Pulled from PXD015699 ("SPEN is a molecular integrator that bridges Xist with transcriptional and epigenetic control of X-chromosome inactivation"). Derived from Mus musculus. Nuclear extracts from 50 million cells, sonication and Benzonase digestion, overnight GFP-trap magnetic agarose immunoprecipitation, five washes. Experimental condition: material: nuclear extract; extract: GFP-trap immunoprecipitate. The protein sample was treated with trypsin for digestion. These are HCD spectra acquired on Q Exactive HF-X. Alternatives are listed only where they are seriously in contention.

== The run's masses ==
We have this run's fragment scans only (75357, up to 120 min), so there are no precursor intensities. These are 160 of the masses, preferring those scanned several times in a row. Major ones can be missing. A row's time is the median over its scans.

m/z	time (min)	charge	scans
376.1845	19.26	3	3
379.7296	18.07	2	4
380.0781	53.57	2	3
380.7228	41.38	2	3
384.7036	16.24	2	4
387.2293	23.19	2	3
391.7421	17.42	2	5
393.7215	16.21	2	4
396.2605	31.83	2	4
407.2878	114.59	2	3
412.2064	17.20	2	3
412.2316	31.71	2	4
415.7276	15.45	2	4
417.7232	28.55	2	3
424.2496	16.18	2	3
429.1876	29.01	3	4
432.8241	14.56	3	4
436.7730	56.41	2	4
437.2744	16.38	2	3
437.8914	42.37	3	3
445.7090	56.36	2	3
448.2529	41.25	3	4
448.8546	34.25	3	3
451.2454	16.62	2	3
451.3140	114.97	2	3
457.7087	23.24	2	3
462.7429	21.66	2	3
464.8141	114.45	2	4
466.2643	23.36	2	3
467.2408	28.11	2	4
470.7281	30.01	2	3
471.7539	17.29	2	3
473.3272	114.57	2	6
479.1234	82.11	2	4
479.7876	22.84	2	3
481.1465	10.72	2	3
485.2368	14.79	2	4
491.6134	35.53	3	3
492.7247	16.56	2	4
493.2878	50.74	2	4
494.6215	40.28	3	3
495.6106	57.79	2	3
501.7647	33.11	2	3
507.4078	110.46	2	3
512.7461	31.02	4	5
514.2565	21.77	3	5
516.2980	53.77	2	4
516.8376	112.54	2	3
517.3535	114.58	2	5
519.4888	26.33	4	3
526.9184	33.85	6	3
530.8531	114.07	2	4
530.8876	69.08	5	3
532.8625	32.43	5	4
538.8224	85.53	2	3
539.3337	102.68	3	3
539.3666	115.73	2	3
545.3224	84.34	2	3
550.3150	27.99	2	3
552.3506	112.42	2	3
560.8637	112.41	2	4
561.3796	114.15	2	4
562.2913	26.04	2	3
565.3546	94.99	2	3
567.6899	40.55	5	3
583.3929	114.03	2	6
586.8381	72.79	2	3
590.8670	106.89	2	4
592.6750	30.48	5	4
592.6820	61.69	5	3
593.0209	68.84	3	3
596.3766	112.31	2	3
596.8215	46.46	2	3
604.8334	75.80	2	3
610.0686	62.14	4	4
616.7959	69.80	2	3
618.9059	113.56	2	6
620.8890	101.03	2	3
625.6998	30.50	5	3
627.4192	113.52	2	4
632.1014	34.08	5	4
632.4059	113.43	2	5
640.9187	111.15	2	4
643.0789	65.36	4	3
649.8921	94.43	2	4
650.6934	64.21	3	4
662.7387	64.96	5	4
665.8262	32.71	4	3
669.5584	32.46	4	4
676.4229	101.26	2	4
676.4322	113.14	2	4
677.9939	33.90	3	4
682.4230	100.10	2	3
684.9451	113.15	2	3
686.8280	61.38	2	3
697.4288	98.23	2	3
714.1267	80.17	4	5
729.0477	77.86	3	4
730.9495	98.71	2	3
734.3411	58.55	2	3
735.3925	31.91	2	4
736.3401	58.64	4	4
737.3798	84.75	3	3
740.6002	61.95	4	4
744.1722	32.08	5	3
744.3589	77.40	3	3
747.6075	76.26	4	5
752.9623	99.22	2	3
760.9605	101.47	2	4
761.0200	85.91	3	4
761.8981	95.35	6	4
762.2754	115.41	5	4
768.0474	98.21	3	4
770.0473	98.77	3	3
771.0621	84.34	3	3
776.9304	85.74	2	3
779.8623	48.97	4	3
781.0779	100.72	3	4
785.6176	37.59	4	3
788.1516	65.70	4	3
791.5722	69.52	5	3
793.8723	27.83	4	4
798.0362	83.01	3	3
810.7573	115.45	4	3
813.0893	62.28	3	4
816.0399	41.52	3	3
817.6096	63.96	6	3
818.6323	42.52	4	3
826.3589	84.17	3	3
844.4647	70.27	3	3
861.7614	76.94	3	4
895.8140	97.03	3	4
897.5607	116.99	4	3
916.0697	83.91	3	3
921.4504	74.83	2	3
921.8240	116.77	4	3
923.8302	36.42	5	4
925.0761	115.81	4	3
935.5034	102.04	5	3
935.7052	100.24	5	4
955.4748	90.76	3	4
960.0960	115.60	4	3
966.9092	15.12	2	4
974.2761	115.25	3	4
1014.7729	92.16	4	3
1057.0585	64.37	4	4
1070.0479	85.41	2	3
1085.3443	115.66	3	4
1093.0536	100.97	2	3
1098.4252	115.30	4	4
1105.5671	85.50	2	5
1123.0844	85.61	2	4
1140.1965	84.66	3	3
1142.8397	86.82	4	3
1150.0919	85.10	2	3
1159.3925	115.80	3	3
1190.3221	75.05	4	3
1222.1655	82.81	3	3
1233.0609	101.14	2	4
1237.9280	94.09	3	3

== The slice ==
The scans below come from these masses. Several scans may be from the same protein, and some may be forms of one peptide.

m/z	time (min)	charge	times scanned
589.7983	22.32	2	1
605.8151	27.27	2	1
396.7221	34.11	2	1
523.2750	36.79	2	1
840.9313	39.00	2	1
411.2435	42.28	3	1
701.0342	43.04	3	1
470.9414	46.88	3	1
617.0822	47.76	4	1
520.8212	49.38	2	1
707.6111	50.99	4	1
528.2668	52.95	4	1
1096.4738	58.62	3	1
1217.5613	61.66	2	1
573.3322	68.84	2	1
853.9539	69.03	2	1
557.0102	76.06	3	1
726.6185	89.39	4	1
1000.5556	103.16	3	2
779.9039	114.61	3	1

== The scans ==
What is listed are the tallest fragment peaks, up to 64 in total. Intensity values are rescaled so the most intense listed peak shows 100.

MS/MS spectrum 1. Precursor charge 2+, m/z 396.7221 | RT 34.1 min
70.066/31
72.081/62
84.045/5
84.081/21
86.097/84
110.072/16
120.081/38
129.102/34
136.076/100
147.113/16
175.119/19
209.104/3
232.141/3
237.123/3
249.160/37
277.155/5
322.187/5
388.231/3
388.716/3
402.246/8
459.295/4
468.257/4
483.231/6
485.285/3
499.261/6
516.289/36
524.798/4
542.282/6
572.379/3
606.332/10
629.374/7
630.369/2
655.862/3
Ranking: {"YLNGLGR": "almost certain"}
Protein: E3 SUMO-protein ligase PIAS4 (Pias4, Q9JM05)
Fragment assignments: 86.097 (imm L/I); 136.076 (imm Y); 175.119 (y1); 232.141 (y2); 249.160 (a2); 277.155 (b2); 402.246 (y4); 499.261 (y5-NH3); 516.289 (y5); 629.374 (y6)

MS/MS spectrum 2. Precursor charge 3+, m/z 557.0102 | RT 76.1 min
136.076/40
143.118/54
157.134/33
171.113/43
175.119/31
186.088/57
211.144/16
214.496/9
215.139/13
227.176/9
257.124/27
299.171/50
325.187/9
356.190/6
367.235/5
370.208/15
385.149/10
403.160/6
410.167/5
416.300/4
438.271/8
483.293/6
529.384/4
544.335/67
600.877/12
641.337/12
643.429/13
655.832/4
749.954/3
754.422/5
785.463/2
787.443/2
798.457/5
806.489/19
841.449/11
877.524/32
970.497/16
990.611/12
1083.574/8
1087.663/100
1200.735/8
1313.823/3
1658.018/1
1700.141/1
Ranking: {"VAGQLLPLAYNLLKR": "almost certain"}
Protein: Histone PARylation factor 1 (Hpf1, Q8CFE2)
Fragment assignments: 136.076 (imm Y); 143.118 (a2); 171.113 (b2); 175.119 (y1); 186.088 (int GQ); 211.144 (int LP); 227.176 (int LL); 257.124 (int AGQ); 299.171 (int GQL); 356.190 (b4); 370.208 (int AGQL); 416.300 (y3); 529.384 (y4); 544.335 (y9++); 600.877 (y10++); 643.429 (y5); 749.954 (y13++); 785.463 (y14++); 806.489 (y6); 877.524 (y7); 990.611 (y8); 1087.663 (y9); 1200.735 (y10); 1313.823 (y11)

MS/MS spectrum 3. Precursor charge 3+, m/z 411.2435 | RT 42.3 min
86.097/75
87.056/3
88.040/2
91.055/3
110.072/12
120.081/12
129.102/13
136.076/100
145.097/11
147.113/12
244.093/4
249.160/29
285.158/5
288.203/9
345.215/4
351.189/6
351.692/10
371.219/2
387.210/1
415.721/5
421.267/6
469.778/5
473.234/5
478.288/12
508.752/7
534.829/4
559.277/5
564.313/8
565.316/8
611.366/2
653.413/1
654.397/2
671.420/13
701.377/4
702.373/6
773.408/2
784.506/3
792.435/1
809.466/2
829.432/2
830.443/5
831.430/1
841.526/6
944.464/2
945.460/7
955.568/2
Relative to scan 1, this peptide measures about 439.28 Da heavier. Shifted by that mass: scan 1's y2 to 671.420 (y6 here), y4 to 841.526 (y8 here), y5 to 955.568 (y9 here).
Ranking: {"YLNGLGRLPTK": "almost certain"}
Protein: E3 SUMO-protein ligase PIAS4 (Pias4, Q9JM05)
Fragment assignments: 86.097 (imm L/I); 87.056 (imm N); 129.102 (y1-H2O); 136.076 (imm Y); 147.113 (y1); 249.160 (a2); 285.158 (int LNG); 345.215 (y3); 421.267 (y8++); 469.778 (y9-NH3++); 478.288 (y9++); 534.829 (y10++); 653.413 (y6-H2O); 654.397 (y6-NH3); 671.420 (y6); 784.506 (y7); 841.526 (y8); 955.568 (y9)
Probably mixed in: ITADGAHFELR, 3+, precursor 410.55. Ions: 288.203 (y2); 564.313 (y4); 701.377 (y5); 829.432 (y7); 944.464 (y8)

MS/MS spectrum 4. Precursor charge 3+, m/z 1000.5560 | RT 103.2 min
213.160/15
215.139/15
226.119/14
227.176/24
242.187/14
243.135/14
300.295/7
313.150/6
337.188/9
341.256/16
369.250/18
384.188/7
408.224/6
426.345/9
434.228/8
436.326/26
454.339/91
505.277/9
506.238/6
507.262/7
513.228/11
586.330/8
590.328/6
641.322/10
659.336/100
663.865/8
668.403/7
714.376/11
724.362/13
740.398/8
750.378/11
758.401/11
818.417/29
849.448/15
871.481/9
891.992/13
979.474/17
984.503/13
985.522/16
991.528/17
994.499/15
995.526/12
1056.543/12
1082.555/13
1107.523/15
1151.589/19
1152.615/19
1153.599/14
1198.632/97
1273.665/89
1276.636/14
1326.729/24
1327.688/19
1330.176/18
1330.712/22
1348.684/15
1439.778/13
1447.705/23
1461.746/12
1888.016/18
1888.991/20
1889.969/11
Ranking: {"LVKLPFFNMLDELLKPTELVPQSAEK": "highly likely"}
Protein: E3 SUMO-protein ligase PIAS4 (Pias4, Q9JM05)
Fragment assignments: 213.160 (b2); 215.139 (int EL-CO); 226.119 (int PQ); 227.176 (int LL); 242.187 (int KL); 243.135 (int EL); 313.150 (int PQS); 341.256 (b3); 384.188 (int PQSA); 426.345 (a4); 434.228 (y4); 436.326 (b4-H2O); 454.339 (b4); 506.238 (int PFFN); 513.228 (int PQSAE); 641.322 (y6-H2O); 659.336 (y6); 663.865 (y12++); 740.398 (y7-H2O); 758.401 (y7); 871.481 (y8); 1151.589 (y20++); 1198.632 (y11); 1273.665 (y22++); 1326.729 (y12)

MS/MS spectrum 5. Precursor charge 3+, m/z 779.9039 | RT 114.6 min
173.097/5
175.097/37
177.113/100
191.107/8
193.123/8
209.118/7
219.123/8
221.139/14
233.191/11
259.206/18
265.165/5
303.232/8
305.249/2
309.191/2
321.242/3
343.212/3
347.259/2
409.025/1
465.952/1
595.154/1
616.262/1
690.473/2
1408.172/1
Ranking: unassigned

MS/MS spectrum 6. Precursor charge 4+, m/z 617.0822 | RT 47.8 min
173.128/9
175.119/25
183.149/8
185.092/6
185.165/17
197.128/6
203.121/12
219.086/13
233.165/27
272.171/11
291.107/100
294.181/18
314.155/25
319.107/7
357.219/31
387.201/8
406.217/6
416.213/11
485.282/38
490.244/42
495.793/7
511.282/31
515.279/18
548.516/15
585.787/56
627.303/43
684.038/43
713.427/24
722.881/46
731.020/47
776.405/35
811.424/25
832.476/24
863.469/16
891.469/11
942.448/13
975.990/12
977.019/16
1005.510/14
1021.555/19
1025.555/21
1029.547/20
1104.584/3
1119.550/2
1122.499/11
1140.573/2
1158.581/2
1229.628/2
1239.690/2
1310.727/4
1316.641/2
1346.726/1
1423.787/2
Ranking: {"KSAEPGPQAPRPLDPLALHSMPR": "highly likely"}
Protein: E3 SUMO-protein ligase PIAS4 (Pias4, Q9JM05)
Fragment assignments: 175.119 (y1); 272.171 (y2); 314.155 (y5++); 406.217 (y7++); 416.213 (b4); 490.244 (y4); 511.282 (y9++); 627.303 (y5); 684.038 (y19+++); 722.881 (b14++); 811.424 (y7); 863.469 (b17++); 891.469 (y16-NH3++); 977.019 (y18++); 1021.555 (y9); 1025.555 (y19++); 1119.550 (y10-NH3); 1346.726 (y12)

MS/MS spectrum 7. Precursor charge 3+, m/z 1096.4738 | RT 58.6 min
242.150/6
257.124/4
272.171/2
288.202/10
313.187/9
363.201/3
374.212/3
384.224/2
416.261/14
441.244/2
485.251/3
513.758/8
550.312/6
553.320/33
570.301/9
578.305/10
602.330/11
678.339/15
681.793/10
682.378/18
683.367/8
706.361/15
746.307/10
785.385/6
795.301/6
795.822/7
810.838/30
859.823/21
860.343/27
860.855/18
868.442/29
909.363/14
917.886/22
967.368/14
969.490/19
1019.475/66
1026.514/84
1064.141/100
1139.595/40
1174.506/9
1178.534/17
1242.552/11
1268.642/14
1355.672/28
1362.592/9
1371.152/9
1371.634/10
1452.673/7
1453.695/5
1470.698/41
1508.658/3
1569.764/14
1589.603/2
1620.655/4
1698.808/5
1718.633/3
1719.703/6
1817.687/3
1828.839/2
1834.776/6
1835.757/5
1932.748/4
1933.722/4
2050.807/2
Ranking: no peptide assigned

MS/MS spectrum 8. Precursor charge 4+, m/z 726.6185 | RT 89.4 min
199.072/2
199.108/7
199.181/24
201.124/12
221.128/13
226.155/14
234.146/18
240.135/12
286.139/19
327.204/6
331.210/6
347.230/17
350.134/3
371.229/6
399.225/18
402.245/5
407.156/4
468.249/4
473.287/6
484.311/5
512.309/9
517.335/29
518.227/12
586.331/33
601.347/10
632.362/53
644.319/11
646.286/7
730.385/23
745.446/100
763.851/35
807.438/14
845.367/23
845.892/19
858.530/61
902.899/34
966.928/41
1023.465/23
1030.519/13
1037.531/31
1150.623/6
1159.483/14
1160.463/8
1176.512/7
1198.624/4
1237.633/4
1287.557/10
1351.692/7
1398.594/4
Ranking: {"KPTWM(ox)CPVCD(-h2o)KPAAYDQLIIDGLLSK": "more likely than not", "KPTWMCP(ox)VCD(-h2o)KPAAYDQLIIDGLLSK": "less likely", "KPT(-h2o)WM(ox)CPVCDKPAAYDQLIIDGLLSK": "less likely"}
The fragments leave the site open.
Protein: E3 SUMO-protein ligase PIAS4 (Pias4, Q9JM05), if the peptide is right
Fragment assignments, assuming the first: 199.108 (int PT); 201.124 (int LS); 226.155 (b2); 234.146 (y2); 240.135 (int PAA); 286.139 (int IDG); 327.204 (b3); 347.230 (y3); 350.134 (int AYD); 371.229 (int GLLS); 399.225 (int IIDG); 407.156 (int YDQ); 517.335 (y5); 518.227 (int PAAYD); 632.362 (y6); 646.286 (int PAAYDQ); 745.446 (y7); 763.851 (b14++); 858.530 (y8); 902.899 (b16++); 966.928 (b17++); 1023.465 (b18++); 1159.483 (b10)

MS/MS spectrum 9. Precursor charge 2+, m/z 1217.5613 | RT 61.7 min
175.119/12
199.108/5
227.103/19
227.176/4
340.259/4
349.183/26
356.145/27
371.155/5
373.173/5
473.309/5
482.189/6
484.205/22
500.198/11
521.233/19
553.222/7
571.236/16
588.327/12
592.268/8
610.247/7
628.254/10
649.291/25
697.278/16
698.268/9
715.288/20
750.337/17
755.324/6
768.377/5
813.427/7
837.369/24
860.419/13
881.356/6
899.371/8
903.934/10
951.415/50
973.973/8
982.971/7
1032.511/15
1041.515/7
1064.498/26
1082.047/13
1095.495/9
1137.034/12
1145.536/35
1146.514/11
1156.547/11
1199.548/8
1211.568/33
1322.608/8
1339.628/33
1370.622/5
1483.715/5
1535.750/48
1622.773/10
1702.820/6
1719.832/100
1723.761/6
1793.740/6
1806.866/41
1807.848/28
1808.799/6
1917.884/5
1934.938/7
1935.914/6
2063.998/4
Ranking: {"GSPEEQSPSPVQFINSTGAGDSSR": "almost certain"}
Protein: Centrosomal protein of 41 kDa (Cep41, Q99NF3)
Fragment assignments: 175.119 (y1); 199.108 (int PE-CO); 227.103 (int PE); 349.183 (y3); 356.145 (int PEE); 371.155 (b4); 482.189 (b5-H2O); 484.205 (int PEEQ); 500.198 (b5); 521.233 (y5); 571.236 (int PEEQS); 592.268 (y6); 610.247 (b6-H2O); 628.254 (b6); 649.291 (y7); 697.278 (b7-H2O); 698.268 (b7-NH3); 715.288 (b7); 750.337 (y8); 768.377 (y15++); 837.369 (y9); 860.419 (y17++); 881.356 (b9-H2O); 899.371 (b9); 903.934 (y18++); 951.415 (y10); 1064.498 (y11); 1095.495 (b11); 1145.536 (y22++); 1211.568 (y12); 1322.608 (y13-NH3); 1339.628 (y13); 1370.622 (b13); 1483.715 (b14); 1535.750 (y15); 1622.773 (y16); 1702.820 (y17-NH3); 1719.832 (y17); 1806.866 (y18); 1917.884 (y19-NH3); 1934.938 (y19)

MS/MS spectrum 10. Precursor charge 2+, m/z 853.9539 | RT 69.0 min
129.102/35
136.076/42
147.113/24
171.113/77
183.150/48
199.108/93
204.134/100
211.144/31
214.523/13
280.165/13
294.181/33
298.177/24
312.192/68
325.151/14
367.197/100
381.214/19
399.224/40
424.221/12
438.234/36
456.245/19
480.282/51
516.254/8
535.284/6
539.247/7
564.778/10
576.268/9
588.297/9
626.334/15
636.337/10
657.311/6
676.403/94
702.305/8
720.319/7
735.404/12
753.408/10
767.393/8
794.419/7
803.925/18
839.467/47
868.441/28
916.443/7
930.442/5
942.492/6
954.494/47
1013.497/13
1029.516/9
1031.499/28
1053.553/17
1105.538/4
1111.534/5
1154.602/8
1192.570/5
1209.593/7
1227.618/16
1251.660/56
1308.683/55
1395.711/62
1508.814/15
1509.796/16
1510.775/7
Ranking: {"TPLSGPTVDYPVLYGK": "almost certain"}
Protein: E3 SUMO-protein ligase PIAS4 (Pias4, Q9JM05)
Fragment assignments: 129.102 (y1-H2O); 136.076 (imm Y); 147.113 (y1); 171.113 (a2); 183.150 (int PL-CO); 199.108 (b2); 204.134 (y2); 211.144 (int PL); 280.165 (int PLS-H2O); 294.181 (b3-H2O); 298.177 (int PLS); 312.192 (b3); 367.197 (y3); 381.214 (b4-H2O); 399.224 (b4); 438.234 (b5-H2O); 456.245 (b5); 480.282 (y4); 535.284 (b6-H2O); 576.268 (int PTVDY); 626.334 (y11++); 636.337 (b7-H2O); 676.403 (y6); 735.404 (b8-H2O); 753.408 (b8); 794.419 (y15-H2O++); 839.467 (y7); 868.441 (b9); 954.494 (y8); 1013.497 (b10-H2O); 1031.499 (b10); 1053.553 (y9); 1154.602 (y10); 1227.618 (b12); 1251.660 (y11); 1308.683 (y12); 1395.711 (y13)

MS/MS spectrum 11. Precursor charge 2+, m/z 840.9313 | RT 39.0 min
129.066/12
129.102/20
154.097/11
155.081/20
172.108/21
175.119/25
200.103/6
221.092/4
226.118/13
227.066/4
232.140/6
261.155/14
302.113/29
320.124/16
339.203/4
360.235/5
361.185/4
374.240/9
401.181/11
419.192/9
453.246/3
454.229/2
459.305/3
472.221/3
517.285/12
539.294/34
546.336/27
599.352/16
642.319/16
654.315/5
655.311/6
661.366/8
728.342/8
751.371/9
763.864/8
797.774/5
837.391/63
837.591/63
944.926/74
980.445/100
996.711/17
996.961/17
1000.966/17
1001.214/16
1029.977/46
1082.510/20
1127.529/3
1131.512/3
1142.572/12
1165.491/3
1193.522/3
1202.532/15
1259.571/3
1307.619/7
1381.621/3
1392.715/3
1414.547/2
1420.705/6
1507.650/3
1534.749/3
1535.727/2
Ranking: {"GPRLDPDTETPQLNK": "almost certain"}
Protein: G2 and S phase-expressed protein 1 (Gtse1, Q8R080)
Fragment assignments: 129.102 (y1-H2O); 155.081 (b2); 261.155 (y2); 374.240 (y3); 539.294 (b5); 599.352 (y5); 654.315 (b12++); 751.371 (b7); 1082.510 (b10); 1142.572 (y10); 1307.619 (b12); 1392.715 (a13); 1420.705 (b13); 1534.749 (b14)

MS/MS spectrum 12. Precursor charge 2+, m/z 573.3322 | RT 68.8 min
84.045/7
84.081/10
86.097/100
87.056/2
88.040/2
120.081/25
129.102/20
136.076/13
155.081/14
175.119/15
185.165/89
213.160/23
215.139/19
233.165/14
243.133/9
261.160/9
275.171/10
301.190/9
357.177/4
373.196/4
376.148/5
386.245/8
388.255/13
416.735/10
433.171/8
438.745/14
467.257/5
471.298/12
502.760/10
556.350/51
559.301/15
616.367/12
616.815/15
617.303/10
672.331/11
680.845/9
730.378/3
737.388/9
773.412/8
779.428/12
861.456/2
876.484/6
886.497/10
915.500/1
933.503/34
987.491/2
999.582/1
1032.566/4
Ranking: {"LVGPYDILAGK": "almost certain"}
Protein: Histone PARylation factor 1 (Hpf1, Q8CFE2)
Fragment assignments: 84.081 (imm K-NH3); 86.097 (imm L/I); 88.040 (imm D); 129.102 (y1-H2O); 136.076 (imm Y); 155.081 (int GP); 185.165 (a2); 213.160 (b2); 275.171 (y3); 376.148 (int PYD); 388.255 (y4); 433.171 (int GPYD); 438.745 (y8++); 467.257 (y9++); 616.367 (y6); 779.428 (y7); 876.484 (y8); 915.500 (y9-H2O); 933.503 (y9); 1032.566 (y10)

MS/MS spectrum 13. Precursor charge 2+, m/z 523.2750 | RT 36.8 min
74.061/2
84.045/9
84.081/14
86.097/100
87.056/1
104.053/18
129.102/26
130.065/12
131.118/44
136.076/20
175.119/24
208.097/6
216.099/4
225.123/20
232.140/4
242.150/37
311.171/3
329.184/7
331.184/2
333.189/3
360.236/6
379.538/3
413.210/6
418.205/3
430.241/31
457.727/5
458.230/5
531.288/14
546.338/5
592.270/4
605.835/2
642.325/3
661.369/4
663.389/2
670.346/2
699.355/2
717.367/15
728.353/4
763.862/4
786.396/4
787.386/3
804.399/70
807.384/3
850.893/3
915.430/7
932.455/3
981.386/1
Ranking: {"LQSWTPASR": "almost certain"}
Protein: G2 and S phase-expressed protein 1 (Gtse1, Q8R080)
Fragment assignments: 74.061 (imm T); 84.045 (imm Q-NH3); 86.097 (imm L/I); 175.119 (y1); 216.099 (int QS); 225.123 (b2-NH3); 242.150 (b2); 311.171 (b3-H2O); 329.184 (b3); 333.189 (y3); 413.210 (y4-NH3); 430.241 (y4); 457.727 (y8-H2O++); 458.230 (y8-H2O++ M+1); 531.288 (y5); 699.355 (y6-H2O); 717.367 (y6); 786.396 (y7-H2O); 804.399 (y7); 915.430 (y8-NH3); 932.455 (y8)

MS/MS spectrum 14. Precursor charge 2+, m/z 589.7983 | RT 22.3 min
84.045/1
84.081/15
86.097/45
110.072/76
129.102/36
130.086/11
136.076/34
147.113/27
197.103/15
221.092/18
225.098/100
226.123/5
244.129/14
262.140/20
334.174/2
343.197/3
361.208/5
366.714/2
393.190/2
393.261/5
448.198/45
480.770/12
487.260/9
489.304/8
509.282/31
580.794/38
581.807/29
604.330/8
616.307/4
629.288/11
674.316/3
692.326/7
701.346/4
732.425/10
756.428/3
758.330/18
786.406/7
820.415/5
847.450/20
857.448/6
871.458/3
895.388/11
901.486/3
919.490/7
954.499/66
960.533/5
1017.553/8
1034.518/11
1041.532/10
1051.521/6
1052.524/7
Ranking: {"HSPAGLESRPQ": "almost certain"}
Protein: PC-esterase domain-containing protein 1B (Pced1b, Q8BGX1)
Fragment assignments: 84.045 (imm E-H2O); 86.097 (imm L/I); 110.072 (imm H); 197.103 (a2); 225.098 (b2); 244.129 (y2); 393.190 (b4); 487.260 (y4); 580.794 (prec-H2O++); 616.307 (y5); 674.316 (b7-H2O); 692.326 (b7); 786.406 (y7); 857.448 (y8); 954.499 (y9); 1041.532 (y10)

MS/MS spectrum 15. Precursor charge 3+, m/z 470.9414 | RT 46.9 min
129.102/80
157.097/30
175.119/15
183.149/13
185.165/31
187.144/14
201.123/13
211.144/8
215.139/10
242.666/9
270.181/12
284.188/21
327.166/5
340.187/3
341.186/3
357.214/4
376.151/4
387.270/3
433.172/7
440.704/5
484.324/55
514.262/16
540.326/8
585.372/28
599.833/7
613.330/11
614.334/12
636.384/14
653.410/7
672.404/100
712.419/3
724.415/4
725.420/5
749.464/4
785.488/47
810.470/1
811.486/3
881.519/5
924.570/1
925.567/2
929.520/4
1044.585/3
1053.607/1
Relative to scan 12, the neutral mass is about 265.15 Da heavier. Moved by the same mass, divided by the ion's charge: scan 12's y3 to 540.326 (y5 here), y4 to 653.410 (y6 here), y6 to 881.519 (y8 here), y7 to 1044.585 (y9 here), y9++ to 599.833 (y11++ here).
Ranking: {"LVGPYDILAGKHK": "highly likely"}
Protein: Histone PARylation factor 1 (Hpf1, Q8CFE2)
Fragment assignments: 129.102 (y1-H2O); 185.165 (a2); 270.181 (b3); 540.326 (y5); 599.833 (y11++); 636.384 (y6-NH3); 653.410 (y6); 749.464 (y7-NH3); 881.519 (y8); 1044.585 (y9)
Probably mixed in: GVISTPVIR, 2+, precursor 471.29. Ions: 157.097 (b2); 175.119 (y1); 357.214 (b4); 387.270 (y3); 484.324 (y4); 585.372 (y5); 672.404 (y6); 785.488 (y7)

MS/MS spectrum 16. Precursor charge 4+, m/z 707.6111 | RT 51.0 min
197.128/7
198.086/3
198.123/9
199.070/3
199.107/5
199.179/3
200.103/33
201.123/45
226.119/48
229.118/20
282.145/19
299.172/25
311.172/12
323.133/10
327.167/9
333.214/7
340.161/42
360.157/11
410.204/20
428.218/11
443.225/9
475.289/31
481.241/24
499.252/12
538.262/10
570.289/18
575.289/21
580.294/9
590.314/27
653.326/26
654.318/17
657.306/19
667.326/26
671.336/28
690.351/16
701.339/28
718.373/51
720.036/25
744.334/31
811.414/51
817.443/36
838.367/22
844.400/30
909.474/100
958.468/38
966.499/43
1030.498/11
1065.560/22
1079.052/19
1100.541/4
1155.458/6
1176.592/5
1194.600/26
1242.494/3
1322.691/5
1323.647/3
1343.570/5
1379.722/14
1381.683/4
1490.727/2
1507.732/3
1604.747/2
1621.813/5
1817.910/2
Ranking: {"EVAQAATPQNPVNQGKETFVQDSQLK": "almost certain"}
Protein: G2 and S phase-expressed protein 1 (Gtse1, Q8R080)
Fragment assignments: 197.128 (int PV); 198.123 (int PQ-CO); 199.107 (int TP); 200.103 (int AQ); 201.123 (a2); 226.119 (int PQ); 229.118 (b2); 282.145 (b3-H2O); 299.172 (int VAQ); 311.172 (int NPV); 327.167 (int TPQ); 340.161 (int PQN); 410.204 (b4-H2O); 428.218 (b4); 443.225 (int QGKE); 475.289 (y4); 481.241 (b5-H2O); 499.252 (b5); 570.289 (b6); 590.314 (y5); 653.326 (b7-H2O); 671.336 (b7); 718.373 (y6); 811.414 (y14++); 817.443 (y7); 909.474 (y16++); 966.499 (y17++); 1065.560 (y9); 1079.052 (y19++); 1176.592 (y10-H2O); 1194.600 (y10); 1322.691 (y11); 1379.722 (y12); 1621.813 (y14)

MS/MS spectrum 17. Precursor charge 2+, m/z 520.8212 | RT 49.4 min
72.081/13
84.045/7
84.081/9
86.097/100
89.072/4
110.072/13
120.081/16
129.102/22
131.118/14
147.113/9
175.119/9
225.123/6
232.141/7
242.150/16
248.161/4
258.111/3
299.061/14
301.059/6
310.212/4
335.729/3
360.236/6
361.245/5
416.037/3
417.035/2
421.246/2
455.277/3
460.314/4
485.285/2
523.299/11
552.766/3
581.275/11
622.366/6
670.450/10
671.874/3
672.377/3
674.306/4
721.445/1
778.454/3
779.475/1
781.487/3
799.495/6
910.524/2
Ranking: {"LQEPIVLTK": "almost certain"}
Protein: Rho GTPase-activating protein 12 (Arhgap12, Q8C0D4)
Fragment assignments: 72.081 (imm V); 84.045 (imm E-H2O); 84.081 (imm K-NH3); 86.097 (imm L/I); 129.102 (y1-H2O); 147.113 (y1); 225.123 (b2-NH3); 242.150 (b2); 248.161 (y2); 258.111 (int QE); 310.212 (int PIV); 335.729 (y6++); 361.245 (y3); 455.277 (y8-H2O++); 460.314 (y4); 670.450 (y6); 781.487 (y7-H2O); 799.495 (y7); 910.524 (y8-NH3)

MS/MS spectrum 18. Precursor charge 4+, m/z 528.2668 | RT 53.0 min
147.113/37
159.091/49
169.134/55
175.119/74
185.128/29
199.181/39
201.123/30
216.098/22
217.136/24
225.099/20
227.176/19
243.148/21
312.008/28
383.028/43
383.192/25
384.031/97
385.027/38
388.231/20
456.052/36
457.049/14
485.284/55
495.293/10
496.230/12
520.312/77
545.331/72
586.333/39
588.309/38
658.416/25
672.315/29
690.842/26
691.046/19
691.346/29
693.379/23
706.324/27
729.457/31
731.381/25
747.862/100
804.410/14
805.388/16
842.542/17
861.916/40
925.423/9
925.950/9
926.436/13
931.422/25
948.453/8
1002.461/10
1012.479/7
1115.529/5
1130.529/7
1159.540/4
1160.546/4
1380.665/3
Ranking: {"IIEDHLASRSEENIDQLAG": "highly likely"}
Protein: Histone PARylation factor 1 (Hpf1, Q8CFE2)
Fragment assignments: 199.181 (a2); 227.176 (b2); 690.842 (b12++); 691.346 (b12++ M+1); 747.862 (b13++); 804.410 (b14++); 861.916 (b15++); 925.950 (b16++); 1380.665 (b12)

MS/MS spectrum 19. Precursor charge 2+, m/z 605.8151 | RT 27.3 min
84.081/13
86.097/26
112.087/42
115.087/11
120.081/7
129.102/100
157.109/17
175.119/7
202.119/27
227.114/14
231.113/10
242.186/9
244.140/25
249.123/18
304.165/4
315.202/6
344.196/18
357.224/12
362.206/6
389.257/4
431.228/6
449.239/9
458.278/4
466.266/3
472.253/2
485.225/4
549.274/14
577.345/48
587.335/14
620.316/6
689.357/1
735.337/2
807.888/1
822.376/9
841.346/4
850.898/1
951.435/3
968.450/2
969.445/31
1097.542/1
Ranking: {"IKFSDDRVCK": "almost certain"}
Protein: Putative RNA-binding protein Luc7-like 2 (Luc7l2, Q7TNC4)
Fragment assignments: 84.081 (imm K-NH3); 86.097 (imm L/I); 112.087 (imm R-NH3); 120.081 (imm F); 129.102 (y1-H2O); 242.186 (b2); 389.257 (b3); 458.278 (b4-H2O); 472.253 (b8-H2O++); 485.225 (y8++); 549.274 (y9++); 620.316 (y5); 735.337 (y6); 822.376 (y7); 951.435 (y8-H2O); 969.445 (y8); 1097.542 (y9)

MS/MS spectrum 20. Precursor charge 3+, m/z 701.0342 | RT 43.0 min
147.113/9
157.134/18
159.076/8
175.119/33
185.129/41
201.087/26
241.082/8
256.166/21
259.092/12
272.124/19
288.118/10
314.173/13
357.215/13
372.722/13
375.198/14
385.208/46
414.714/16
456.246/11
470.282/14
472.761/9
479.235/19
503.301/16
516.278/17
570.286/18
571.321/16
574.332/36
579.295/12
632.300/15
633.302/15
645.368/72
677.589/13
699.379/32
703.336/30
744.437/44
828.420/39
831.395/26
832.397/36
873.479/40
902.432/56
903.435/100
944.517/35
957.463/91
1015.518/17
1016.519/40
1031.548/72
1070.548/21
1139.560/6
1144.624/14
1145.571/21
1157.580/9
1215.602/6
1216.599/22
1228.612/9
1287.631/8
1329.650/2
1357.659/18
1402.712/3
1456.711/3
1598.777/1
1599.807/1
Ranking: {"RLAETQEEISAEVAAKAER": "almost certain"}
Protein: Putative RNA-binding protein Luc7-like 2 (Luc7l2, Q7TNC4)
Fragment assignments: 157.134 (int LA-CO); 159.076 (int SA); 175.119 (y1); 185.129 (int LA); 201.087 (int AE); 241.082 (int EE-H2O); 259.092 (int EE); 288.118 (int SAE); 314.173 (int LAE); 372.722 (y7++); 375.198 (y3); 414.714 (b7++); 472.761 (y9++); 479.235 (b8++); 516.278 (y10++); 570.286 (b10-H2O++); 571.321 (b5); 574.332 (y5); 579.295 (b10++); 645.368 (y6); 699.379 (b6); 744.437 (y7); 828.420 (b7); 873.479 (y8); 944.517 (y9); 957.463 (b8); 1031.548 (y10); 1070.548 (b9); 1139.560 (b10-H2O); 1144.624 (y11); 1157.580 (b10); 1228.612 (b11); 1357.659 (b12); 1402.712 (y13)

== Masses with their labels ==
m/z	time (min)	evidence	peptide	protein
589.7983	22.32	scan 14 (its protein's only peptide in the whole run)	HSPAGLESRPQ	Pced1b (rests on one peptide)
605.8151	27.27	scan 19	IKFSDDRVCK	Luc7l2
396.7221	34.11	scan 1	YLNGLGR	Pias4
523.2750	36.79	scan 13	LQSWTPASR	Gtse1
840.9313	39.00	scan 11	GPRLDPDTETPQLNK	Gtse1
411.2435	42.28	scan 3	YLNGLGRLPTK	Pias4
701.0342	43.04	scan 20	RLAETQEEISAEVAAKAER	Luc7l2
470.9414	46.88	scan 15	LVGPYDILAGKHK	Hpf1
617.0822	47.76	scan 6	KSAEPGPQAPRPLDPLALHSMPR	Pias4
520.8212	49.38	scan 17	LQEPIVLTK	Arhgap12
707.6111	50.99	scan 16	EVAQAATPQNPVNQGKETFVQDSQLK	Gtse1
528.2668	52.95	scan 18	IIEDHLASRSEENIDQLAG	Hpf1
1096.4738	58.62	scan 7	no label	-
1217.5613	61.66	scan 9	GSPEEQSPSPVQFINSTGAGDSSR	Cep41
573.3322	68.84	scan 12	LVGPYDILAGK	Hpf1
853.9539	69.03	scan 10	TPLSGPTVDYPVLYGK	Pias4
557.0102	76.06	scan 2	VAGQLLPLAYNLLKR	Hpf1
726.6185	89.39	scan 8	KPTWM(ox)CPVCD(-h2o)KPAAYDQLIIDGLLSK (uncertain)	Pias4, if the peptide is right
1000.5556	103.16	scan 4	LVKLPFFNMLDELLKPTELVPQSAEK	Pias4
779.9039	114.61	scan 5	no label	-

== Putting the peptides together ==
- Scans 1, 3, 4, 6 and 10: 5 peptides of E3 SUMO-protein ligase PIAS4 (Pias4, Q9JM05). These scans cover residues 69-118 and 126-151 of its 507 residues. Scan 8 may belong here too.
- Scans 2, 12, 15 and 18: 4 peptides of Histone PARylation factor 1 (Hpf1, Q8CFE2). These scans cover residues 80-92, 308-322 and 328-346 of its 346 residues.
- Scans 11, 13 and 16: 3 peptides of G2 and S phase-expressed protein 1 (Gtse1, Q8R080). These scans cover residues 101-126, 411-425 and 474-482 of its 741 residues.
- Scans 19 and 20: 2 peptides of Putative RNA-binding protein Luc7-like 2 (Luc7l2, Q7TNC4). These scans cover residues 28-37 and 107-125 of its 392 residues.